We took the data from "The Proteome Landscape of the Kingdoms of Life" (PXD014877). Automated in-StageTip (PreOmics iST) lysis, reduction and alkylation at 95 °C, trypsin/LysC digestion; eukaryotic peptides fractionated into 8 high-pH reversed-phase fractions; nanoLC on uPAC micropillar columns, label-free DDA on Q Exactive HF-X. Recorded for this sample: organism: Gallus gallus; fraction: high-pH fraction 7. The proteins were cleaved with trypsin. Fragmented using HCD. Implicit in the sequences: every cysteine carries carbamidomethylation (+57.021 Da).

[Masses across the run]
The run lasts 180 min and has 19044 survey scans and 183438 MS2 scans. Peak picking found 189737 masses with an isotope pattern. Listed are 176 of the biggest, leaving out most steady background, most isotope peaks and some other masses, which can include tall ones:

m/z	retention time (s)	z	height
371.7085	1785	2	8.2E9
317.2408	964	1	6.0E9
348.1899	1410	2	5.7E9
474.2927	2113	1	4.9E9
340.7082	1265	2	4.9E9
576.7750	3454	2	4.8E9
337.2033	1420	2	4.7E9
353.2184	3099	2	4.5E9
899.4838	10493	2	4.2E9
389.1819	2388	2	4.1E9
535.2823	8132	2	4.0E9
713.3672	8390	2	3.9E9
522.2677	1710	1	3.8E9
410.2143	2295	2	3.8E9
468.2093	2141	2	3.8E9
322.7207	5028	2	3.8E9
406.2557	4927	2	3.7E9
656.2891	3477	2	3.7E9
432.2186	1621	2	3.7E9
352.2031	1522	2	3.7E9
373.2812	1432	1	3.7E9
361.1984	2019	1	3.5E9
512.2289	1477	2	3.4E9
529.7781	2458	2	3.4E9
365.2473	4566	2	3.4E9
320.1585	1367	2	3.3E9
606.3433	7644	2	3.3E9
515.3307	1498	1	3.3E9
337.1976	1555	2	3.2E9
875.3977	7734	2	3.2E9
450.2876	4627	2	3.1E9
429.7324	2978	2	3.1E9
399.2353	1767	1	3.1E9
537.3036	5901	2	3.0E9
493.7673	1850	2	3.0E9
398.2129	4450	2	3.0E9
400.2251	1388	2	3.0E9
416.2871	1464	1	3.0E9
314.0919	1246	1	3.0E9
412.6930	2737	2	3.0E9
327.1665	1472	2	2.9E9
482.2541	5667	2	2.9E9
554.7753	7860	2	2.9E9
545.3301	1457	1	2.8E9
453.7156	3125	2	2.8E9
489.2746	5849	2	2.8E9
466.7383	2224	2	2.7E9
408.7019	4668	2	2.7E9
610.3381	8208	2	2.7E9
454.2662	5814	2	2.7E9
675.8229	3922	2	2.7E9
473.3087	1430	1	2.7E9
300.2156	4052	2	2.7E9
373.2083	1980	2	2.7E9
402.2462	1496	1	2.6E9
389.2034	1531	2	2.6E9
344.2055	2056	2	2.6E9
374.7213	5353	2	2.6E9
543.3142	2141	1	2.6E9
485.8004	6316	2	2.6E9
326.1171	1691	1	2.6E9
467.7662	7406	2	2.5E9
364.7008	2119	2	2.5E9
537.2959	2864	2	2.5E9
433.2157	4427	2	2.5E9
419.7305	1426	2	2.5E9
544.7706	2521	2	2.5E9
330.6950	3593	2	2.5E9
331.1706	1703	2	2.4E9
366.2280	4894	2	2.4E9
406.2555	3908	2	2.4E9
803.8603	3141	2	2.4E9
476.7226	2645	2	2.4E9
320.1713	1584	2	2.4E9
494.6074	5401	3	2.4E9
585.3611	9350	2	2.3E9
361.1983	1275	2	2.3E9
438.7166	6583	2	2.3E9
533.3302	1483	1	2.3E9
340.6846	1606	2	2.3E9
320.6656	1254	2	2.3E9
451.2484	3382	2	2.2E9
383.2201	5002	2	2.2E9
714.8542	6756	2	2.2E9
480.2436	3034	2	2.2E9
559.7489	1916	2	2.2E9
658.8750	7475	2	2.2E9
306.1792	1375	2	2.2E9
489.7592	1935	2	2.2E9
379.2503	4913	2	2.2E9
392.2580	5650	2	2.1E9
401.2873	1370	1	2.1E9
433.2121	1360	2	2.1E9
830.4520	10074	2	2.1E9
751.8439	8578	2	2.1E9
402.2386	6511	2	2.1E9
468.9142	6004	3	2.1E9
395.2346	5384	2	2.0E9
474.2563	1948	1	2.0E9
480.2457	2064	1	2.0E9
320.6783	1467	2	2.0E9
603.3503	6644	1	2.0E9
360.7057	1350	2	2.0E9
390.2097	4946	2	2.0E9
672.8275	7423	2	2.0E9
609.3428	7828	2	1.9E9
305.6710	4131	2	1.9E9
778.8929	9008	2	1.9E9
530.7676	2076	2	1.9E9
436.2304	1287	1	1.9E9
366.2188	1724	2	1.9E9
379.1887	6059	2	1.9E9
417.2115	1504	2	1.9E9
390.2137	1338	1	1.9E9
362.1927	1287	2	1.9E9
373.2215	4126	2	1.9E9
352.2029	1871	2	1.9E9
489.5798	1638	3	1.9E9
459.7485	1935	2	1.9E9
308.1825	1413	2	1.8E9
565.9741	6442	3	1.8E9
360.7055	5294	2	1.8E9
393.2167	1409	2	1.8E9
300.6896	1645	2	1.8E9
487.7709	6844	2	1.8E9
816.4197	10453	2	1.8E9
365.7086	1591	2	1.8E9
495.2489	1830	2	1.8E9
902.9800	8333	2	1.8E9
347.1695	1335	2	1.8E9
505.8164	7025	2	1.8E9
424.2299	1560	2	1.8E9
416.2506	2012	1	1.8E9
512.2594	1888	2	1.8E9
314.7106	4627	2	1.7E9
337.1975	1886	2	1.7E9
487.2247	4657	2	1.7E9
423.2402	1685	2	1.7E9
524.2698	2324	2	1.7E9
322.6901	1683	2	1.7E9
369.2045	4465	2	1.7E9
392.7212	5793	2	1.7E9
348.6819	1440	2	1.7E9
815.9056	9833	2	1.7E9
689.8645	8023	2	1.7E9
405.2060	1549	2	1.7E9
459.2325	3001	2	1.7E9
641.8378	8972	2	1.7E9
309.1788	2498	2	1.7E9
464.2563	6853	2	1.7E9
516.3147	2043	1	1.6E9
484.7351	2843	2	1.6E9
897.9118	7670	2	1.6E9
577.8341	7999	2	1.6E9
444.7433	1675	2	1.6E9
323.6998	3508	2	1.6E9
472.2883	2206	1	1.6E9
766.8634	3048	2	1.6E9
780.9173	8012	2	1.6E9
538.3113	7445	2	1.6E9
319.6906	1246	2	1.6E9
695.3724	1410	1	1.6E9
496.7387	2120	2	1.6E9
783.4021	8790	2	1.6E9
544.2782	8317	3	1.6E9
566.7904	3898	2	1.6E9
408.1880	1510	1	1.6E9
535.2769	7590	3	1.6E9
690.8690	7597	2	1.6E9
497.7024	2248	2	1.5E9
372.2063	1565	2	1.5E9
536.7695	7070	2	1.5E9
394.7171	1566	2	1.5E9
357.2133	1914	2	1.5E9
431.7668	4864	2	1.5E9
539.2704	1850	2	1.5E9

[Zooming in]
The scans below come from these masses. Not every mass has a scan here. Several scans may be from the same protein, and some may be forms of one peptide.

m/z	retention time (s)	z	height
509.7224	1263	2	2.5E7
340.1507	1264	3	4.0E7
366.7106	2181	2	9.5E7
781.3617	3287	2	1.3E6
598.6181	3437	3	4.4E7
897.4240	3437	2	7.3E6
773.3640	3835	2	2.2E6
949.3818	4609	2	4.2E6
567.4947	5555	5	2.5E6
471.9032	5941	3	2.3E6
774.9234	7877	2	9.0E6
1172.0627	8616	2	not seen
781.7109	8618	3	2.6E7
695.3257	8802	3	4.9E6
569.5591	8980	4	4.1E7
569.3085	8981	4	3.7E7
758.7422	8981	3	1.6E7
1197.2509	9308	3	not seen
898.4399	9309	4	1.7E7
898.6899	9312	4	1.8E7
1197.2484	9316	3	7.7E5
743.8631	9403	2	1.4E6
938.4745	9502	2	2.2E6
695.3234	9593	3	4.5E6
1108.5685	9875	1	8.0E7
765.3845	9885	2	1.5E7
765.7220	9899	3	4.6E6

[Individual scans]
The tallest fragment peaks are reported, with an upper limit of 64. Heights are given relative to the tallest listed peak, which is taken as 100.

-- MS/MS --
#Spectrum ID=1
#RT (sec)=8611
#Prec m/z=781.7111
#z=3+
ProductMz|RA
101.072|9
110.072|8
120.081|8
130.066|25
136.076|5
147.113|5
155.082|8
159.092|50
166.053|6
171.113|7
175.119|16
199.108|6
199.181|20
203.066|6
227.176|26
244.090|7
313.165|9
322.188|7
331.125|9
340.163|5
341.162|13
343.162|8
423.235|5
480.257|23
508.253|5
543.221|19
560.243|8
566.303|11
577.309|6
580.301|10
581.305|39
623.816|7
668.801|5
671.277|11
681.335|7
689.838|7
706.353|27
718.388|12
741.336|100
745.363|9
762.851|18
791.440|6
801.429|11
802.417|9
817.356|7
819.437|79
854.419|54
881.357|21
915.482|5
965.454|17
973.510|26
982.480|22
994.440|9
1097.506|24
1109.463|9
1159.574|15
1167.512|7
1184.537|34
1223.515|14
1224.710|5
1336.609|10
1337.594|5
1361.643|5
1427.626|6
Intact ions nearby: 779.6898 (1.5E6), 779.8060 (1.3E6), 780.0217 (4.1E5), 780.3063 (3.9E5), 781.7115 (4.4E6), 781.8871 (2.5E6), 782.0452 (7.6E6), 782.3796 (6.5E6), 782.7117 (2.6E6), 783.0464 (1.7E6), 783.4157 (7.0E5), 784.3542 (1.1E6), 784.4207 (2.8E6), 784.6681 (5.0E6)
Suggested sequence: TPLQHELPGWSDQLCTGTFR, 0.99
Ion assignments:
175.119  y1 +R
322.188  y2 +F
423.235  y3 +T
480.257  y4 +G
581.305  y5 +T
741.336  y6 +C
854.419  y7 +L
982.480  y8 +Q
1097.506  y9 +D
1184.537  y10 +S
762.851  y13²⁺ +PGW
199.108  b2 +TP
577.309  b5 +LQH
706.353  b6 +E
819.437  b7 +L
973.510  b9 +PG
580.301  b10²⁺ +W
623.816  b11²⁺ +S
1361.643  b12 +D
681.335  b12²⁺
745.363  b13²⁺ +Q
965.454  y8-NH3
1167.512  y10-NH3
801.429  b7-H2O
802.417  b7-NH3
171.113  a2
791.440  a7
155.082  int PG
203.066  int SD
331.125  int SDQ
341.162  int PGW
508.253  int LQHE
543.221  int PGWSD
671.277  int PGWSDQ
718.388  int PLQHEL
101.072  imm Q
110.072  imm H
120.081  imm F
159.092  imm W
Probably mixed in: LLLNDLGM[+15.9949]NSWDR, charge 2, m/z 781.89; its peaks: b2 227.176, y7 881.357, y8 994.440, y9 1109.463, y10 1223.515

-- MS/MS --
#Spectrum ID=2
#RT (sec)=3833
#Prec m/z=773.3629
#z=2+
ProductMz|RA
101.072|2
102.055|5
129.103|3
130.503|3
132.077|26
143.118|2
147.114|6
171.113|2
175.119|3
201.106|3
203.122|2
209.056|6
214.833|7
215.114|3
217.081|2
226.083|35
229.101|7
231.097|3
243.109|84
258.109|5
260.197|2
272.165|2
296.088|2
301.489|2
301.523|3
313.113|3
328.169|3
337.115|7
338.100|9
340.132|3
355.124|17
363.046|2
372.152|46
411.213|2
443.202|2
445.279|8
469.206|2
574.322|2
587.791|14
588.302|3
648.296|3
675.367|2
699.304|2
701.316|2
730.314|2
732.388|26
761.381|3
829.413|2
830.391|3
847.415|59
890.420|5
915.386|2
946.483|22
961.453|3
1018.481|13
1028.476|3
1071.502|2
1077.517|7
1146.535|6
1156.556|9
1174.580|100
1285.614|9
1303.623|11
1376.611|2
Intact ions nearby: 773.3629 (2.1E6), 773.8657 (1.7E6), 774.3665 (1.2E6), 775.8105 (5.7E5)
Suggested sequence: NQEPMVN[+0.9840]GTEGQIK, 0.99
Ion assignments:
147.114  y1 +K
260.197  y2 +I
445.279  y4 +GQ
574.322  y5 +E
675.367  y6 +T
732.388  y7 +G
847.415  y8 +N[+0.9840]
946.483  y9 +V
1077.517  y10 +M
1174.580  y11 +P
587.791  y11²⁺
1303.623  y12 +E
243.109  b2 +NQ
372.152  b3 +E
469.206  b4 +P
699.304  b6 +MV
129.103  y1-H2O
829.413  y8-H2O
830.391  y8-NH3
1156.556  y11-H2O
1285.614  y12-H2O
226.083  b2-NH3
355.124  b3-NH3
215.114  a2
201.106  int PM-CO
229.101  int PM
231.097  int TE
258.109  int QE
328.169  int PMV
101.072  imm Q
102.055  imm E

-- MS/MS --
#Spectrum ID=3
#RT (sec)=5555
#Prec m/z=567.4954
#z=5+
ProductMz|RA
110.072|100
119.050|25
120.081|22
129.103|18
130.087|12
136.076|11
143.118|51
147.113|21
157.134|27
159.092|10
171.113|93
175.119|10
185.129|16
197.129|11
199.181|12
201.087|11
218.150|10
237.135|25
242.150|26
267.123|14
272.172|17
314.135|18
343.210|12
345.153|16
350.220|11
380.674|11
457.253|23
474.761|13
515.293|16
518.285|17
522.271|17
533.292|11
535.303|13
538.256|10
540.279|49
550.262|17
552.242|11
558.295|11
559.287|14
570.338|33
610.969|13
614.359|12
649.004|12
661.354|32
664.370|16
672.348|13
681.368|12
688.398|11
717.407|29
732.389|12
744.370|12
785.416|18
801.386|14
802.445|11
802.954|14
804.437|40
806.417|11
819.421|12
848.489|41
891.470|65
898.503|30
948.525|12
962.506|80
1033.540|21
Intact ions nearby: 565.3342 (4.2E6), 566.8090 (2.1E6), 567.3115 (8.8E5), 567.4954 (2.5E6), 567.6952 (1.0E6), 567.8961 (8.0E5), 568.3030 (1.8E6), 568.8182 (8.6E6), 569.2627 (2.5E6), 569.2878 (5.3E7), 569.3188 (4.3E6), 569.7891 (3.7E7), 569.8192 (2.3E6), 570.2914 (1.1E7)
Suggested sequence: HDEAVHAVSFHPHRPLIASAGADSLAK, 0.90
Ion assignments:
147.113  y1 +K
218.150  y2 +A
533.292  y5 +DSL
661.354  y7 +GA
732.389  y8 +A
819.421  y9 +S
802.445  y16²⁺
535.303  y16³⁺
552.242  b5
345.153  b6²⁺ +H
380.674  b7²⁺ +A
610.969  b16³⁺
672.348  b18³⁺ +IA
129.103  y1-H2O
130.087  y1-NH3
538.256  b10-H2O²⁺
110.072  imm H
120.081  imm F
802.954  y16²⁺ M+1

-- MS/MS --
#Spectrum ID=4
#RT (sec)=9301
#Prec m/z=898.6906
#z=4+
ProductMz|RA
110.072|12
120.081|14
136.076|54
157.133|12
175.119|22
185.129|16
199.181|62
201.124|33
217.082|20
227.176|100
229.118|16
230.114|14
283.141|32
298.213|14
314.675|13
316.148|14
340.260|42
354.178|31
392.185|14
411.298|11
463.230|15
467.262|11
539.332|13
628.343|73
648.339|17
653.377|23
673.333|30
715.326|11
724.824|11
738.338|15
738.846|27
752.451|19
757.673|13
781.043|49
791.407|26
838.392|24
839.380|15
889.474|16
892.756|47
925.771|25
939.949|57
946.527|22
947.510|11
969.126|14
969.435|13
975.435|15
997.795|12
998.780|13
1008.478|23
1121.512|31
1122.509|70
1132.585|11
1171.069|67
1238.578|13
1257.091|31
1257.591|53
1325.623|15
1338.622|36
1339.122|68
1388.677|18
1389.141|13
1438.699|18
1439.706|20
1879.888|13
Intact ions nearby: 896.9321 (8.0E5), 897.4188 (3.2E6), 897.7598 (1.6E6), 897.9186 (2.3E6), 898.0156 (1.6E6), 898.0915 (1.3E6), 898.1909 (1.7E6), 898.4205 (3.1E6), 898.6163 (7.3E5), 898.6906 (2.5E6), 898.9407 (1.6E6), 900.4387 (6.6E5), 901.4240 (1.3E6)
Suggested sequence: LLLASTSEVYGDPEVHPQNEDYWGHVNPIGPR isolated at M+2, 0.99
Ion assignments:
175.119  y1 +R
539.332  y5
653.377  y6 +N
752.451  y7 +V
946.527  y9 +GH
648.339  y11²⁺ +YW
939.949  y16²⁺
1008.478  y17²⁺ +H
1171.069  y20²⁺ +PEV
781.043  y20³⁺
1257.091  y22²⁺ +GD
838.392  y22³⁺
1338.622  y23²⁺ +Y
892.756  y23³⁺
925.771  y24³⁺ +V
997.795  y26³⁺ +SE
227.176  b2 +LL
340.260  b3 +L
411.298  b4 +A
199.181  a2
157.133  int LA-CO
185.129  int LA
201.124  int EV-CO
217.082  int SE
229.118  int EV
298.213  int LLA
316.148  int SEV
392.185  int EVY
463.230  int PEVH
110.072  imm H
136.076  imm Y
1257.591  y22²⁺ M+1
1339.122  y23²⁺ M+1

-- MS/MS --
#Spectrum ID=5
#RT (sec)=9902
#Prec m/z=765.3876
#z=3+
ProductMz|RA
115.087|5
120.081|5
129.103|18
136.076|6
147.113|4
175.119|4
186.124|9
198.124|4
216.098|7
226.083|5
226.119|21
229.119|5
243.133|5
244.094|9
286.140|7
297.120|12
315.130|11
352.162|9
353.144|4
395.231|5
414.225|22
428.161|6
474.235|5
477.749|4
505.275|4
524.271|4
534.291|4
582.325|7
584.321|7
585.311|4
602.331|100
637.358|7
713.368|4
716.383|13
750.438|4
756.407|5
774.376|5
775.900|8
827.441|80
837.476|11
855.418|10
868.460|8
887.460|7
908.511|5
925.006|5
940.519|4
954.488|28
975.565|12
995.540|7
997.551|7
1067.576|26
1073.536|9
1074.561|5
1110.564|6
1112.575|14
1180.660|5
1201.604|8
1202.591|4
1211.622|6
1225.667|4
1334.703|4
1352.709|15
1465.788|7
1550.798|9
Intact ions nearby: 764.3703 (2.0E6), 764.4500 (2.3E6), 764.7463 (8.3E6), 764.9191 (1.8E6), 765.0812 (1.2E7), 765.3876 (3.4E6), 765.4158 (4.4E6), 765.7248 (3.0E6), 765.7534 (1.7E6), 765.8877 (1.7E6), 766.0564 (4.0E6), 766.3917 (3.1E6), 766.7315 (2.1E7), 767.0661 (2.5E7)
Suggested sequence: ENAMIGKPELTDSASLLETFK, 0.99
Ion assignments:
147.113  y1 +K
395.231  y3 +TF
524.271  y4 +E
637.358  y5 +L
750.438  y6 +L
837.476  y7 +S
908.511  y8 +A
995.540  y9 +S
1110.564  y10 +D
1211.622  y11 +T
1550.798  y14 +PEL
775.900  y14²⁺
868.460  y16²⁺ +GK
925.006  y17²⁺ +I
244.094  b2 +EN
315.130  b3 +A
129.103  y1-H2O
1074.561  y20-NH3²⁺
226.083  b2-H2O
297.120  b3-H2O
428.161  b4-H2O
216.098  a2
120.081  imm F
Probably mixed in: NTIQWLENELNR, charge 2, m/z 765.38; its peaks: y1 175.119, b6 756.407, y6 774.376, y7 887.460, y8 1073.536, y9 1201.604

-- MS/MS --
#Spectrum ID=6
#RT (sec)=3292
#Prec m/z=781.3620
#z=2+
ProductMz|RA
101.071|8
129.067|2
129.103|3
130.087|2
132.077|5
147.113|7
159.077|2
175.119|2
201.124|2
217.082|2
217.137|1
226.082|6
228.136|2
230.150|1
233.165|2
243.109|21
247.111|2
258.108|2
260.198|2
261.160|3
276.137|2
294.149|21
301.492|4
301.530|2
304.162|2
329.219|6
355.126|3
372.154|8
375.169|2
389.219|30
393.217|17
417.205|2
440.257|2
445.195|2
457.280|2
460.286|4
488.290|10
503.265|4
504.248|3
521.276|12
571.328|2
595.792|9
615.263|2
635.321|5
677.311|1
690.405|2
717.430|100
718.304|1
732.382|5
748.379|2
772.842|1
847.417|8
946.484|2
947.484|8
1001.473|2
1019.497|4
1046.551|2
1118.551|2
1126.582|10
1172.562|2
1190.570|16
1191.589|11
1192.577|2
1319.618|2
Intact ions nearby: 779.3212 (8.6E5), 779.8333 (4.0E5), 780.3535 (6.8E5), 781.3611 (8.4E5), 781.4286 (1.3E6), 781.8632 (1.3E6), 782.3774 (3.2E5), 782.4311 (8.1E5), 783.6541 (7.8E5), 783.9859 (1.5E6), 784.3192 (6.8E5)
Against scan 2, this peptide measures about 16.00 Da heavier. Recurring here: that scan's b2, b3, y1, y2, y7, y8 and y9. Shifted by that mass, divided by the ion's charge: scan 2's y11 to 1190.570, y11²⁺ to 595.792, y12 to 1319.618.
Suggested sequence: NQEPM[+15.9949]VN[+0.9840]GTEGQIK, 0.98
Ion assignments:
147.113  y1 +K
260.198  y2 +I
732.382  y7
847.417  y8 +N[+0.9840]
946.484  y9 +V
1190.570  y11 +PM[+15.9949]
595.792  y11²⁺
1319.618  y12 +E
243.109  b2 +NQ
372.154  b3 +E
129.103  y1-H2O
130.087  y1-NH3
1126.582  y11-CH4SO
1172.562  y11-H2O
226.082  b2-NH3
355.126  b3-NH3
772.842  prec-NH3²⁺
101.071  imm Q

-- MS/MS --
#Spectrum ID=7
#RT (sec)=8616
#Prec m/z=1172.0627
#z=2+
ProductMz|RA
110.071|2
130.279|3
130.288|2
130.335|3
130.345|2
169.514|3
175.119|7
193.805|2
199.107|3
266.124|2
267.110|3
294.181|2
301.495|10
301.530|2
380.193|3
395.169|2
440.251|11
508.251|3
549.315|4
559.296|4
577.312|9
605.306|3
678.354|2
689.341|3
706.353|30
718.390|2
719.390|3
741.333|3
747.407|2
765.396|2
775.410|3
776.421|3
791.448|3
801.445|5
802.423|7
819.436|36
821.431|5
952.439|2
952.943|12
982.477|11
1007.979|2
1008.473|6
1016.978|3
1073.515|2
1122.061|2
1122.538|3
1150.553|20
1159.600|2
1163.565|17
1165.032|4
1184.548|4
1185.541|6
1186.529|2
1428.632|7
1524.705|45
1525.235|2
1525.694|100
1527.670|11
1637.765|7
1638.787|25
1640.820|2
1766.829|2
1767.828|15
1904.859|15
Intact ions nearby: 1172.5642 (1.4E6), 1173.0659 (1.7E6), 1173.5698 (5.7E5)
Same neutral mass as scan 1, in a different charge state and at about the same time. Shared peaks include that scan's b2, b5, b6, b7, y1, y6, y8 and y10.
Suggested sequence: TPLQHELPGWSDQLCTGTFR, 0.90
Ion assignments:
175.119  y1 +R
741.333  y6
982.477  y8 +QL
1184.548  y10 +SD
1524.705  y13 +PGW
1637.765  y14 +L
1766.829  y15 +E
952.439  y16²⁺ +H
199.107  b2 +TP
440.251  b4 +LQ
577.312  b5 +H
706.353  b6 +E
819.436  b7 +L
1159.600  b10 +PGW
294.181  b3-H2O
559.296  b5-H2O
802.423  b7-NH3
549.315  a5
678.354  a6
1163.565  prec-NH3²⁺
380.193  int HEL
395.169  int QHE
508.251  int LQHE
605.306  int PLQHE
718.390  int PLQHEL
110.071  imm H

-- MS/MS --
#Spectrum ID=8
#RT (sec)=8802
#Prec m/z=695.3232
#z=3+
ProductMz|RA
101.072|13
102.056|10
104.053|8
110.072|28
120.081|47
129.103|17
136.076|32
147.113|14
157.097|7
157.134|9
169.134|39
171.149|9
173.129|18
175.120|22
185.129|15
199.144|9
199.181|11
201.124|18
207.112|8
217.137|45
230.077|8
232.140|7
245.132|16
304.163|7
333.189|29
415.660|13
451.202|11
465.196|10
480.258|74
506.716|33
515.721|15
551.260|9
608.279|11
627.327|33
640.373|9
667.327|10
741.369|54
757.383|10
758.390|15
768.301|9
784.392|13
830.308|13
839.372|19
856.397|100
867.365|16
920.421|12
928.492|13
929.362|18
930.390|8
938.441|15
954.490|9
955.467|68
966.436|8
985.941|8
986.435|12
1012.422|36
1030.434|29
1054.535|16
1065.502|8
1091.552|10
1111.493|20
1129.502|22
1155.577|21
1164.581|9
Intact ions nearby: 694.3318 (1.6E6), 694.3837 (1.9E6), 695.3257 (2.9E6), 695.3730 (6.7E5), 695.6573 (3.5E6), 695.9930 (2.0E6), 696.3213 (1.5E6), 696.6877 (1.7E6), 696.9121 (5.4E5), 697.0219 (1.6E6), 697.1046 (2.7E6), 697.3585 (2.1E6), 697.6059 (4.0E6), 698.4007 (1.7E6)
Suggested sequence: LMM[+15.9949]DGHEVTVVDNFFTGR, 0.99
Ion assignments:
175.120  y1 +R
232.140  y2 +G
333.189  y3 +T
480.258  y4 +F
627.327  y5 +F
741.369  y6 +N
856.397  y7 +D
955.467  y8 +V
1054.535  y9 +V
1155.577  y10 +T
920.421  y16²⁺
985.941  y17²⁺ +M
245.132  b2 +LM
830.308  b7
415.660  b7²⁺
465.196  b8²⁺ +V
1030.434  b9 +T
515.721  b9²⁺
1129.502  b10 +V
839.372  y7-NH3
938.441  y8-NH3
966.436  b9-CH4SO
1012.422  b9-H2O
506.716  b9-H2O²⁺
1065.502  b10-CH4SO
1111.493  b10-H2O
217.137  a2
171.149  int VV-CO
173.129  int VT-CO
199.144  int VV
201.124  int VT
230.077  int DN
102.056  imm E
104.053  imm M
110.072  imm H
120.081  imm F
986.435  y17²⁺ M+1

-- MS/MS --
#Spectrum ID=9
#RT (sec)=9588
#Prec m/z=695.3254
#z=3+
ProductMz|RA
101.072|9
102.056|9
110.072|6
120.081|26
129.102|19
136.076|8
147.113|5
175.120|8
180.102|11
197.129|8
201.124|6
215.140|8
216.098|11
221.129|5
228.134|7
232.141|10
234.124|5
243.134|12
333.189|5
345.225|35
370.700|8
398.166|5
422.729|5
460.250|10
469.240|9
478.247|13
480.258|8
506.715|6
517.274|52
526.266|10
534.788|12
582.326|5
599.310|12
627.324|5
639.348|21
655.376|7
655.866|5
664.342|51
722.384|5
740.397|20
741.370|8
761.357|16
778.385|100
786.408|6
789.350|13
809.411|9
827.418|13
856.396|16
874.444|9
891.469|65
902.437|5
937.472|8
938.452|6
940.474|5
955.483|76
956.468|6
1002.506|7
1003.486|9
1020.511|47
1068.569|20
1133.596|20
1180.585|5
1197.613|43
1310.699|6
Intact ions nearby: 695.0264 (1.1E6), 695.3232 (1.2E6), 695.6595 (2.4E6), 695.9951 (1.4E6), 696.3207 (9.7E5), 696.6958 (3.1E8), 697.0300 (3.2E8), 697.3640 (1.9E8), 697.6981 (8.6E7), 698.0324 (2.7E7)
The same precursor as scan 8, but 13 min later. Recurring here: scan 8's y1, y2, y3, y4, y5, y6 and y7.
Suggested sequence: LMM[+15.9949]DGHEVTVVDNFFTGR, 0.65 / LM[+15.9949]MDGHEVTVVDNFFTGR, 0.25
Ion assignments (best match):
175.120  y1 +R
232.141  y2 +G
333.189  y3 +T
480.258  y4 +F
627.324  y5 +F
741.370  y6 +N
856.396  y7 +D
506.715  b9-H2O²⁺
102.056  imm E
110.072  imm H
120.081  imm F

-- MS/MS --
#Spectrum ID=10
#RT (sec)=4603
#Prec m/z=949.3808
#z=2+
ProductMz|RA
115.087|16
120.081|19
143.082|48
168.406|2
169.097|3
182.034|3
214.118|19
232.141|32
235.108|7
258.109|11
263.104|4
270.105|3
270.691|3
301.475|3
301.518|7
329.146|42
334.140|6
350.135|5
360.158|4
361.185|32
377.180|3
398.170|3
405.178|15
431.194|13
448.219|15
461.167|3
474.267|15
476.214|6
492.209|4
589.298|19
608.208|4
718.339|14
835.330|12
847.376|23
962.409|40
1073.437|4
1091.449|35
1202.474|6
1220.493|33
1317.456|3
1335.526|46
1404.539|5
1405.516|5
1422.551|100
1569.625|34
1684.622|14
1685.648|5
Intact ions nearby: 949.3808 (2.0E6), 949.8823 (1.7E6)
Suggested sequence: AAADFSDEEDEEDIEGR, 0.99
Ion assignments:
232.141  y2 +GR
361.185  y3 +E
474.267  y4 +I
589.298  y5 +D
718.339  y6 +E
847.376  y7 +E
962.409  y8 +D
1091.449  y9 +E
1220.493  y10 +E
1335.526  y11 +D
1422.551  y12 +S
1569.625  y13 +F
143.082  b2 +AA
214.118  b3 +A
329.146  b4 +D
476.214  b5 +F
1073.437  y9-H2O
1202.474  y10-H2O
1404.539  y12-H2O
1405.516  y12-NH3
115.087  a2
448.219  a5
235.108  int FS
258.109  int AAD
263.104  int DF
334.140  int ADF
350.135  int DFS
405.178  int AADF
120.081  imm F

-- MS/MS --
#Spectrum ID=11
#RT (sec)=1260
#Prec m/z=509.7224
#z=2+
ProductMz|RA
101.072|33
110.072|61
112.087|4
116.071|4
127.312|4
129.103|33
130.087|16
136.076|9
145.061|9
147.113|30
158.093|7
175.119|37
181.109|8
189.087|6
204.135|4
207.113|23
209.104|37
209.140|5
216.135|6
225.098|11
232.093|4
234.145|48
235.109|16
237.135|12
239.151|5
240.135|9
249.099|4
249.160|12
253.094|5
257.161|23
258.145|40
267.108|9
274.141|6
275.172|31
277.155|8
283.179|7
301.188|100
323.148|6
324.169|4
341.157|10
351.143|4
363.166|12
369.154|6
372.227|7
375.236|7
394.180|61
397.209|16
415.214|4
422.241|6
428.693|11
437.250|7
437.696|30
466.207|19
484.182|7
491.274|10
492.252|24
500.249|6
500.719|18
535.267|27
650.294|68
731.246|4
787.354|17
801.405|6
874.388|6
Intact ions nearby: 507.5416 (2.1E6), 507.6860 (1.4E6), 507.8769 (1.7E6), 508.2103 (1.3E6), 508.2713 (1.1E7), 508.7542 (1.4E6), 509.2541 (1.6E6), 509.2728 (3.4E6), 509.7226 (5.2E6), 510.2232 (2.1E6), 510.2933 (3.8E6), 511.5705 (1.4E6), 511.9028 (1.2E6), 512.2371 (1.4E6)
Suggested sequence: SGSHDCSIR, 0.98
Ion assignments:
175.119  y1 +R
375.236  y3 +SI
535.267  y4 +C
650.294  y5 +D
787.354  y6 +H
394.180  y6²⁺
874.388  y7 +S
437.696  y7²⁺
466.207  y8²⁺ +G
145.061  b2 +SG
232.093  b3 +S
369.154  b4 +H
484.182  b5 +D
731.246  b7 +CS
158.093  y1-NH3
428.693  y7-H2O²⁺
351.143  b4-H2O
341.157  a4
500.719  prec-H2O²⁺
110.072  imm H
112.087  imm R-NH3

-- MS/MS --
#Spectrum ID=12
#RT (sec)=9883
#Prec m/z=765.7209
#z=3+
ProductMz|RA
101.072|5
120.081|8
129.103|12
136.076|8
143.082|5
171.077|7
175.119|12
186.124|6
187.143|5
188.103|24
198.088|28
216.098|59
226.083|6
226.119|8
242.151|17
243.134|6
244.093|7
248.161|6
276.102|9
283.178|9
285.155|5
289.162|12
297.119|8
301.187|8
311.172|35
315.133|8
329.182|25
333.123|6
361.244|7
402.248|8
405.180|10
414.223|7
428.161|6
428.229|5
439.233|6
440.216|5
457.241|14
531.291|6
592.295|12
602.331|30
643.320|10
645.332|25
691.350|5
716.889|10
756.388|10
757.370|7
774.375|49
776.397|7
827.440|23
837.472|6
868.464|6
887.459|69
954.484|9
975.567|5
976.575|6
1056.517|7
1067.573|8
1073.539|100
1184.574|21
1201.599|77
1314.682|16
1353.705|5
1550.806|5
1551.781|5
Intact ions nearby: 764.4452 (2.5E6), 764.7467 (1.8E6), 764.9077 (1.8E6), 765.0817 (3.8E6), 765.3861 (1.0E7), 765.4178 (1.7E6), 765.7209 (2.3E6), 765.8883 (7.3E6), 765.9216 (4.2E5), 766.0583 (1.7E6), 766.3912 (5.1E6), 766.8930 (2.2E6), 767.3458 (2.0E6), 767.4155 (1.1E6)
Suggested sequence: ENAMIGKPELTDSASLLETFK isolated at M+1, 0.70
Ion assignments:
837.472  y7
1550.806  y14
868.464  y16²⁺ +GK
244.093  b2 +EN
315.133  b3 +A
129.103  y1-H2O
226.083  b2-H2O
297.119  b3-H2O
428.161  b4-H2O
216.098  a2
120.081  imm F

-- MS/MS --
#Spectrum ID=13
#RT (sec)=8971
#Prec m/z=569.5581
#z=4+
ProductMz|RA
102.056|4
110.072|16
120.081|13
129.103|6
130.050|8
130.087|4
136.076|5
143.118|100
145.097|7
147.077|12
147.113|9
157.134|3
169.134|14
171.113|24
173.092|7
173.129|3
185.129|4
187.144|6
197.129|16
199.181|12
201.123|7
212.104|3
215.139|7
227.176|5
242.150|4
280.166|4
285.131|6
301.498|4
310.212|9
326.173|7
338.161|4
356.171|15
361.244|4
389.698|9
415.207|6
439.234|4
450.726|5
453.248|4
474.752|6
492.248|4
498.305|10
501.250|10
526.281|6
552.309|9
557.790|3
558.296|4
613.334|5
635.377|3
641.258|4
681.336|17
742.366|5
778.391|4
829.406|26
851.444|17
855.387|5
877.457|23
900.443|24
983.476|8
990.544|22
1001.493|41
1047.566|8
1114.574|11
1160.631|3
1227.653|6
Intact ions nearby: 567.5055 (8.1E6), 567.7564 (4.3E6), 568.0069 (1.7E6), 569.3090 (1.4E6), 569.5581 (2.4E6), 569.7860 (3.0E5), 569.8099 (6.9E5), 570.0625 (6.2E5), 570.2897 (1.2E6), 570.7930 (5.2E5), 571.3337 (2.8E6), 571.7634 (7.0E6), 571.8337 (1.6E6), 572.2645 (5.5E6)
Suggested sequence: GLAFHPVEPVLITASEDHTLK isolated at M+1, 0.99
Ion assignments:
147.113  y1 +K
361.244  y3 +TL
498.305  y4 +H
613.334  y5 +D
742.366  y6 +E
829.406  y7 +S
415.207  y7²⁺
900.443  y8 +A
450.726  y8²⁺
1001.493  y9 +T
501.250  y9²⁺
1114.574  y10 +I
557.790  y10²⁺
1227.653  y11 +L
171.113  b2 +GL
242.150  b3 +A
526.281  b5 +FH
851.444  b8 +PVE
474.752  b9²⁺ +P
1047.566  b10 +V
129.103  y1-H2O
130.087  y1-NH3
983.476  y9-H2O
492.248  y9-H2O²⁺
143.118  a2
145.097  int TA-CO
157.134  int LA-CO
169.134  int PV-CO
173.092  int TA
185.129  int LA
187.144  int IT-CO
197.129  int PV
199.181  int LI-CO
215.139  int IT
227.176  int LI
310.212  int PVL
326.173  int PVE
356.171  int AFH
635.377  int PVEPVL
102.056  imm E
110.072  imm H
120.081  imm F
558.296  y10²⁺ M+1

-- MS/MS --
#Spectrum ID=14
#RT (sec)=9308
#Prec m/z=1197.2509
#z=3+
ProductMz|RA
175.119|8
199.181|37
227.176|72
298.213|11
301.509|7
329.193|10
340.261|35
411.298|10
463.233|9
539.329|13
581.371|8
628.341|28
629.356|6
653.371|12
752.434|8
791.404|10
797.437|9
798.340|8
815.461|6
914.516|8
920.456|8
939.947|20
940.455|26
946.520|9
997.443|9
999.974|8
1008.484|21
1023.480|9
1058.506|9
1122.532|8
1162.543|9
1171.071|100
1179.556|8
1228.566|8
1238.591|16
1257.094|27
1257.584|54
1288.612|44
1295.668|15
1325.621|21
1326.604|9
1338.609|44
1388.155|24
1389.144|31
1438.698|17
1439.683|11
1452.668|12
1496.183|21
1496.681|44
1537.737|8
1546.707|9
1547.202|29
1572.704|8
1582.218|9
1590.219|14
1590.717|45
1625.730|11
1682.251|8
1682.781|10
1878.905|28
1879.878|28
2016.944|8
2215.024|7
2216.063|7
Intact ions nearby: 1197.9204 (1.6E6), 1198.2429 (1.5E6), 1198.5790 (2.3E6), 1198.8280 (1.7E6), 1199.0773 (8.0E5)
Suggested sequence: LLLASTSEVYGDPEVHPQNEDYWGHVNPIGPR, 0.99
Ion assignments:
175.119  y1 +R
329.193  y3 +GP
539.329  y5 +PI
653.371  y6 +N
752.434  y7 +V
946.520  y9 +GH
1295.668  y11 +YW
1878.905  y16
939.947  y16²⁺
1008.484  y17²⁺ +H
1122.532  y19²⁺ +EV
1171.071  y20²⁺ +P
1228.566  y21²⁺ +D
1257.094  y22²⁺ +G
1338.609  y23²⁺ +Y
1388.155  y24²⁺ +V
1452.668  y25²⁺ +E
1496.183  y26²⁺ +S
1546.707  y27²⁺ +T
1590.219  y28²⁺ +S
1625.730  y29²⁺ +A
227.176  b2 +LL
340.261  b3 +L
411.298  b4 +A
815.461  b8
914.516  b9 +V
999.974  y17-NH3²⁺
1162.543  y20-NH3²⁺
581.371  b6-H2O
797.437  b8-H2O
199.181  a2
298.213  int LLA
463.233  int PEVH
940.455  y16²⁺ M+1
1496.681  y26²⁺ M+1
1547.202  y27²⁺ M+1
1590.717  y28²⁺ M+1

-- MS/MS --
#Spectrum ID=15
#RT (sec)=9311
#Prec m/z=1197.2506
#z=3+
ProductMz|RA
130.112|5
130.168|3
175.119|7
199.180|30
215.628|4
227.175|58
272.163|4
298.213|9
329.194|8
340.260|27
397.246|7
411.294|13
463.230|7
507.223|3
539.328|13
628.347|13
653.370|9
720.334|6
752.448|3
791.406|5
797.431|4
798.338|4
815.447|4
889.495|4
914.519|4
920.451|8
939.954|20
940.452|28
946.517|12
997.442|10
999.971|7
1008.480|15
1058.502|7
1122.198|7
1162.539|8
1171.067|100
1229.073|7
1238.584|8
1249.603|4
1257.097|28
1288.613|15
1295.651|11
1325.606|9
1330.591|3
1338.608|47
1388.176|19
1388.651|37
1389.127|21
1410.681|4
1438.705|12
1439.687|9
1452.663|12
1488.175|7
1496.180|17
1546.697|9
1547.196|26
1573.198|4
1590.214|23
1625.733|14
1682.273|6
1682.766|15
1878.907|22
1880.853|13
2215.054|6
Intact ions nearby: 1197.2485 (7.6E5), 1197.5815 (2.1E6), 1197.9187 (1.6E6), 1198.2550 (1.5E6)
The same precursor as scan 14 and at about the same time. The peaks in common include scan 14's y20²⁺, y22²⁺, y23²⁺, y25²⁺, y26²⁺, y27²⁺, y28²⁺ and y29²⁺.
Suggested sequence: LLLASTSEVYGDPEVHPQNEDYWGHVNPIGPR, 0.99
Ion assignments:
175.119  y1 +R
329.194  y3 +GP
539.328  y5 +PI
653.370  y6 +N
752.448  y7 +V
889.495  y8 +H
946.517  y9 +G
1295.651  y11 +YW
1410.681  y12 +D
1878.907  y16
939.954  y16²⁺
1008.480  y17²⁺ +H
1171.067  y20²⁺ +PEV
1257.097  y22²⁺ +GD
1338.608  y23²⁺ +Y
1452.663  y25²⁺ +EV
1496.180  y26²⁺ +S
1546.697  y27²⁺ +T
1590.214  y28²⁺ +S
1625.733  y29²⁺ +A
1682.273  y30²⁺ +L
227.175  b2 +LL
340.260  b3 +L
411.294  b4 +A
815.447  b8
914.519  b9 +V
999.971  y17-NH3²⁺
1162.539  y20-NH3²⁺
797.431  b8-H2O
199.180  a2
298.213  int LLA
463.230  int PEVH
940.452  y16²⁺ M+1
1547.196  y27²⁺ M+1
1682.766  y30²⁺ M+1

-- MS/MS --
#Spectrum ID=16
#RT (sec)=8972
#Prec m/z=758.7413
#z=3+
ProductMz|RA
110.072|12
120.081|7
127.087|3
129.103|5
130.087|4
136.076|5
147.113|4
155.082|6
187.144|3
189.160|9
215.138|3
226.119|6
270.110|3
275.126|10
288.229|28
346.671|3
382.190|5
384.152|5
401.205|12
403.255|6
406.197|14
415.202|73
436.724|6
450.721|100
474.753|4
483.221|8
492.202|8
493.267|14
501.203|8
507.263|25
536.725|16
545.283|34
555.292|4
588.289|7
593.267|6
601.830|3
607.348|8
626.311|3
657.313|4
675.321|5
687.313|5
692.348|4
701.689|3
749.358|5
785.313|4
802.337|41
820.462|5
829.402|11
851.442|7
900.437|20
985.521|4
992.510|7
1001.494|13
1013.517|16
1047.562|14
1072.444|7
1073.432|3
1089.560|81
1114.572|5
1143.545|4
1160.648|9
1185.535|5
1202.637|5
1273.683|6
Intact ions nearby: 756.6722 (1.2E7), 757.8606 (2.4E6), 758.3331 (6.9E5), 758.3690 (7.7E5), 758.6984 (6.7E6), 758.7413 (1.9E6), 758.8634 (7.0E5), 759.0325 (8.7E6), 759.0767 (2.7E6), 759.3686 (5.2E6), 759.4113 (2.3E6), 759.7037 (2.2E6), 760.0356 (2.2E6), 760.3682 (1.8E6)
Suggested sequence: GLAFHPVEPVLITASEDHTLK, 0.90
Ion assignments:
147.113  y1 +K
829.402  y7
415.202  y7²⁺
900.437  y8 +A
450.721  y8²⁺
1001.494  y9 +T
1114.572  y10 +I
851.442  b8
474.753  b9²⁺ +P
1047.562  b10 +V
1160.648  b11 +L
129.103  y1-H2O
130.087  y1-NH3
406.197  y7-H2O²⁺
382.190  int FHP
110.072  imm H
120.081  imm F

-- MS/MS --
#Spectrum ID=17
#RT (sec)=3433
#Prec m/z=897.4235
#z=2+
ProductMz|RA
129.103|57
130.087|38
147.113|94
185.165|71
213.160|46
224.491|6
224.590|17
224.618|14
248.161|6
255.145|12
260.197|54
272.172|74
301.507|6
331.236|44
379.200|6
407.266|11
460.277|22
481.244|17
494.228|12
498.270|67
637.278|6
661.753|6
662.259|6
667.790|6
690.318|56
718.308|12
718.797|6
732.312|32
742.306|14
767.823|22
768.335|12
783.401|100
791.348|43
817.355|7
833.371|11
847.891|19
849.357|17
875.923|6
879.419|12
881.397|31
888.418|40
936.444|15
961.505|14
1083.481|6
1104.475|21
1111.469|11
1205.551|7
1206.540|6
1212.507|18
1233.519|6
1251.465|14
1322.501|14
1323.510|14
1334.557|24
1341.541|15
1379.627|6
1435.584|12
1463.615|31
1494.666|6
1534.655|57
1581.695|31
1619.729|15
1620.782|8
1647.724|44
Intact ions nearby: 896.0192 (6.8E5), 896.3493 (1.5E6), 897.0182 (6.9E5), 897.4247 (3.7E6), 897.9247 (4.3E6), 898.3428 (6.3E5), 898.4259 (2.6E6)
Suggested sequence: VLSDSSEDRDTEEALK, 0.99
Ion assignments:
147.113  y1 +K
260.197  y2 +L
331.236  y3 +A
460.277  y4 +E
961.505  y8
1379.627  y12
690.318  y12²⁺
1494.666  y13 +D
1581.695  y14 +S
791.348  y14²⁺
847.891  y15²⁺ +L
213.160  b2 +VL
1104.475  b10
1334.557  b12 +TE
667.790  b12²⁺
1463.615  b13 +E
732.312  b13²⁺
1534.655  b14 +A
767.823  b14²⁺
1647.724  b15 +L
129.103  y1-H2O
130.087  y1-NH3
185.165  a2
888.418  prec-H2O²⁺

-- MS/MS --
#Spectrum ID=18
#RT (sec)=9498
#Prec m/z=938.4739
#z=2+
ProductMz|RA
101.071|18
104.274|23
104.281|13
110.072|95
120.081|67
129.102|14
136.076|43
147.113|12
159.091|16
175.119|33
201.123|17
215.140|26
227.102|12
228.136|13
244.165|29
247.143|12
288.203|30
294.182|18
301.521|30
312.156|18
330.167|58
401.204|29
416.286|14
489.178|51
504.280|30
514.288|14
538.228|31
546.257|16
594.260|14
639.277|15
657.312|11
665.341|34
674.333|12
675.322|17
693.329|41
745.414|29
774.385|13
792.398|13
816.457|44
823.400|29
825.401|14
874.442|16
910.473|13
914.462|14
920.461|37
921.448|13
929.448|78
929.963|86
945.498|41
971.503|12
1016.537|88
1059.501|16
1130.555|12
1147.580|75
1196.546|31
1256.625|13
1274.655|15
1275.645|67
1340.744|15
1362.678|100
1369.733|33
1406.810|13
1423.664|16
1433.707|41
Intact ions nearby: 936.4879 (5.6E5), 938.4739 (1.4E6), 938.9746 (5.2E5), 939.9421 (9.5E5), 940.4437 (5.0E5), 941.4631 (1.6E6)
Suggested sequence: LTDLASQMAEAQLSELR, 0.99
Ion assignments:
175.119  y1 +R
288.203  y2 +L
504.280  y4 +SE
745.414  y6 +QL
816.457  y7 +A
945.498  y8 +E
1016.537  y9 +A
1147.580  y10 +M
1275.645  y11 +Q
1362.678  y12 +S
1433.707  y13 +A
215.140  b2 +LT
330.167  b3 +D
514.288  b5 +LA
1130.555  y10-NH3
312.156  b3-H2O
929.963  prec-NH3²⁺
201.123  int LS
401.204  int TDLA
101.071  imm Q

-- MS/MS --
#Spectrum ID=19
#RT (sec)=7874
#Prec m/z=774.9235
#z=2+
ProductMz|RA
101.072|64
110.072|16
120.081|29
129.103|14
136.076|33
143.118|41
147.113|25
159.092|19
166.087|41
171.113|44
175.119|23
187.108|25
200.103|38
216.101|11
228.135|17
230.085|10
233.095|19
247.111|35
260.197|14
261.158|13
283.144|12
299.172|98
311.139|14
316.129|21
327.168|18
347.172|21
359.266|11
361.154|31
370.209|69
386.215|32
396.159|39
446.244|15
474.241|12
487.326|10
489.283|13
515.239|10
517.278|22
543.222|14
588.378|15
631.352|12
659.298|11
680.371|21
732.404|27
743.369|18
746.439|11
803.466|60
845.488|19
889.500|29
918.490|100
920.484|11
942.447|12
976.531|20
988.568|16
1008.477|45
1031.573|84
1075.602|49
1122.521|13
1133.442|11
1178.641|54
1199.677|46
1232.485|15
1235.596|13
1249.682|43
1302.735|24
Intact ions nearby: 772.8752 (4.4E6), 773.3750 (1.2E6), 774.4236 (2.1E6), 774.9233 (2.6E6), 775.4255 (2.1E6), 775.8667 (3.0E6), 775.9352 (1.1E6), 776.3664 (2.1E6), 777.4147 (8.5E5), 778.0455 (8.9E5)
Suggested sequence: AVQAFIDGSATQVLK isolated at M+1, 0.99
Ion assignments:
147.113  y1 +K
260.197  y2 +L
359.266  y3 +V
487.326  y4 +Q
588.378  y5 +T
746.439  y7 +SA
803.466  y8 +G
918.490  y9 +D
1031.573  y10 +I
1178.641  y11 +F
1249.682  y12 +A
171.113  b2 +AV
299.172  b3 +Q
370.209  b4 +A
517.278  b5 +F
129.103  y1-H2O
680.371  y13-H2O²⁺
143.118  a2
489.283  a5
200.103  int QA
228.135  int VQ
261.158  int FI
347.172  int QAF
446.244  int VQAF
101.072  imm Q
120.081  imm F

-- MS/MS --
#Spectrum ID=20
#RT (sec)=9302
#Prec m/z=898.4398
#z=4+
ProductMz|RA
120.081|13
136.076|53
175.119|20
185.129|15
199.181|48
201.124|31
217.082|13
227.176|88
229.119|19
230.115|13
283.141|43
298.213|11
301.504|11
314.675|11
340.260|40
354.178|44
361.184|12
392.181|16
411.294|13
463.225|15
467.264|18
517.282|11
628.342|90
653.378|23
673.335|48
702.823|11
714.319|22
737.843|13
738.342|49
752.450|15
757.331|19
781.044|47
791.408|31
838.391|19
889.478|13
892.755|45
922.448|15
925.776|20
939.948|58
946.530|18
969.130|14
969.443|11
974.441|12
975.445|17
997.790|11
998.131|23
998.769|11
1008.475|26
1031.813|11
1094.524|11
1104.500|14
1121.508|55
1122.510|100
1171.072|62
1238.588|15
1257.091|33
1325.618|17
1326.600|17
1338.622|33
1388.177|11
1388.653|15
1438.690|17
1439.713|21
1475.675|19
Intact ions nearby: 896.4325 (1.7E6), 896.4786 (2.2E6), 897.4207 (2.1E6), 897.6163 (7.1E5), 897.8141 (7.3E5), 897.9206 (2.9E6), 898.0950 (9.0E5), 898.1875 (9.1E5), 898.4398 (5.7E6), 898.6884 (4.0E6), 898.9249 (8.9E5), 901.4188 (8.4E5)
Suggested sequence: LLLASTSEVYGDPEVHPQNEDYWGHVNPIGPR isolated at M+1, 0.90
Ion assignments:
175.119  y1 +R
653.378  y6
752.450  y7 +V
946.530  y9 +GH
939.948  y16²⁺
1008.475  y17²⁺ +H
1171.072  y20²⁺ +PEV
781.044  y20³⁺
1257.091  y22²⁺ +GD
838.391  y22³⁺
1338.622  y23²⁺ +Y
892.755  y23³⁺
1388.177  y24²⁺ +V
925.776  y24³⁺
997.790  y26³⁺ +SE
227.176  b2 +LL
340.260  b3 +L
411.294  b4 +A
199.181  a2
185.129  int LA
201.124  int EV-CO
217.082  int SE
229.119  int EV
298.213  int LLA
392.181  int EVY
136.076  imm Y
998.131  y26³⁺ M+1

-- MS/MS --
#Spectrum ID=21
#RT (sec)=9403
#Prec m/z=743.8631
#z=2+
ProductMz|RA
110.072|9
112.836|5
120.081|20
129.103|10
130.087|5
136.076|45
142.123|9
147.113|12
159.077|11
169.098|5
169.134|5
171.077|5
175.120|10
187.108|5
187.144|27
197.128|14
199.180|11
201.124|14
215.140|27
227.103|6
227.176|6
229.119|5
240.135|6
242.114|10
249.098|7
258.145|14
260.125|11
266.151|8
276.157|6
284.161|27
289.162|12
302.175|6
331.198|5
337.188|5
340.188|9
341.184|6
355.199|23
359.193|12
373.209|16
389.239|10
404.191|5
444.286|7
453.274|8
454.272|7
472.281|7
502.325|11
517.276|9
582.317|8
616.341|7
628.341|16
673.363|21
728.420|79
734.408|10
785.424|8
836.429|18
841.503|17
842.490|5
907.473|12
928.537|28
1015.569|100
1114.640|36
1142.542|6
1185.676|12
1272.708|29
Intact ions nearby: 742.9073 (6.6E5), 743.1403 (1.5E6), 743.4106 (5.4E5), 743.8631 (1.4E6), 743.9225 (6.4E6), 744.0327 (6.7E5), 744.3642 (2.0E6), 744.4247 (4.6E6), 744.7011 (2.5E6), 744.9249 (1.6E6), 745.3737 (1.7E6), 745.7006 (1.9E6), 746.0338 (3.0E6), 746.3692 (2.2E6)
Suggested sequence: no confident match
Seems to contain ions of: IPGEAFAVGSGSSYAYGVLDGGR, charge 3, m/z 744.03; its peaks: y1 175.120, y3 289.162, y4 404.191, y5 517.276, y6 616.341, y7 673.363, b8 785.424, y8 836.429

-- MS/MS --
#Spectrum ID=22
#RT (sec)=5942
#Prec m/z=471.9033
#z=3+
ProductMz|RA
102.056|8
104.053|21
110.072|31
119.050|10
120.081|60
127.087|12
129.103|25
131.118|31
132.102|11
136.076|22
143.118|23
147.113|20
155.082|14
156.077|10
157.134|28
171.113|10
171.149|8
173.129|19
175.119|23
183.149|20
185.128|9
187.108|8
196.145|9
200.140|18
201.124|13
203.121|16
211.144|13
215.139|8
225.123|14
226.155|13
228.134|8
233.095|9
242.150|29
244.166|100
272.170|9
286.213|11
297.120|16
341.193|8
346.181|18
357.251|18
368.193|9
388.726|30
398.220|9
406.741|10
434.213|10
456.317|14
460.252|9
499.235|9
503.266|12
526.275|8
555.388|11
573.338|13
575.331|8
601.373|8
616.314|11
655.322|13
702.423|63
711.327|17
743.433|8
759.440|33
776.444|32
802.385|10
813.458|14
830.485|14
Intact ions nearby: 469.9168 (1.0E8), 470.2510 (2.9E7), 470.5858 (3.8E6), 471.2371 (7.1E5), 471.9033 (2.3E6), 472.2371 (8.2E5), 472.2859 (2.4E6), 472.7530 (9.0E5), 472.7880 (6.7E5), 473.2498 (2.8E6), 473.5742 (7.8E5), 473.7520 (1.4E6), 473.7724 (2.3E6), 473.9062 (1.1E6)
Suggested sequence: LPGVNMFEQGHGK, 0.99
Ion assignments:
147.113  y1 +K
341.193  y3 +HG
526.275  y5 +QG
655.322  y6 +E
802.385  y7 +F
211.144  b2 +LP
129.103  y1-H2O
187.108  y2-NH3
183.149  a2
102.056  imm E
104.053  imm M
110.072  imm H
120.081  imm F

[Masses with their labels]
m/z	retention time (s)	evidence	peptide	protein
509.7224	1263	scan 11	SGSHDCSIR	STRN (or a close relative)
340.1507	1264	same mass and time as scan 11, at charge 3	SGSHDCSIR	STRN (or a close relative)
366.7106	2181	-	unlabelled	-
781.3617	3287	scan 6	NQEPM[+15.9949]VN[+0.9840]GTEGQIK	STRN
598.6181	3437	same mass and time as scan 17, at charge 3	VLSDSSEDRDTEEALK	STRN
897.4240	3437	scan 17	VLSDSSEDRDTEEALK	STRN
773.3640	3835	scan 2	NQEPMVN[+0.9840]GTEGQIK	STRN
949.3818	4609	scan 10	AAADFSDEEDEEDIEGR	STRN
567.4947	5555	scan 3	HDEAVHAVSFHPHRPLIASAGADSLAK	a variant or close relative of STRN
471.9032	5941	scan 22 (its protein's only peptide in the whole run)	LPGVNMFEQGHGK	MBTPS1 (rests on one peptide)
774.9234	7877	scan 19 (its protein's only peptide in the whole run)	AVQAFIDGSATQVLK isolated at M+1	SPATS2L (rests on one peptide)
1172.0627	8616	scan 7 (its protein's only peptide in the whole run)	TPLQHELPGWSDQLCTGTFR	NT5DC3 (rests on one peptide)
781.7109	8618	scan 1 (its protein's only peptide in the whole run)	TPLQHELPGWSDQLCTGTFR	NT5DC3 (rests on one peptide)
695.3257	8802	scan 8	LMM[+15.9949]DGHEVTVVDNFFTGR	uxs1
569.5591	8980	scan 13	GLAFHPVEPVLITASEDHTLK isolated at M+1	STRN
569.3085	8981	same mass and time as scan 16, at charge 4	GLAFHPVEPVLITASEDHTLK	STRN
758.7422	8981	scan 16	GLAFHPVEPVLITASEDHTLK	STRN
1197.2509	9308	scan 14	LLLASTSEVYGDPEVHPQNEDYWGHVNPIGPR	uxs1
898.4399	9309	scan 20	LLLASTSEVYGDPEVHPQNEDYWGHVNPIGPR isolated at M+1	uxs1
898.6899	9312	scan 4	LLLASTSEVYGDPEVHPQNEDYWGHVNPIGPR isolated at M+2	uxs1
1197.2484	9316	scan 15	LLLASTSEVYGDPEVHPQNEDYWGHVNPIGPR	uxs1
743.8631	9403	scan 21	unlabelled	-
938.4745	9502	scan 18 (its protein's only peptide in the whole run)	LTDLASQMAEAQLSELR	SPATS2L (rests on one peptide)
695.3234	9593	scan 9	LMM[+15.9949]DGHEVTVVDNFFTGR (site uncertain)	uxs1
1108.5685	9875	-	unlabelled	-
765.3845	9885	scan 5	ENAMIGKPELTDSASLLETFK	STRN
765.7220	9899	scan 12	ENAMIGKPELTDSASLLETFK isolated at M+1 (uncertain)	STRN, if the peptide is right

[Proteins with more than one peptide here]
- Scans 2, 3, 5, 6, 10, 11, 13, 16 and 17: 7 peptides of Striatin (STRN, A0A8V0Y0R2) or of its close relatives. Scan 12 may belong here too.
- Scans 4, 8, 9, 14, 15 and 20: 2 peptides of UDP-glucuronic acid decarboxylase 1 (uxs1, Q6GMI9, Danio rerio). These scans cover residues 106-123 and 195-226 of its 418 residues.
- Scans 18 and 19: 2 peptides of Spermatogenesis associated serine rich 2 like (SPATS2L, A0A8V0ZQI9). These scans cover residues 86-100 and 338-354 of its 598 residues.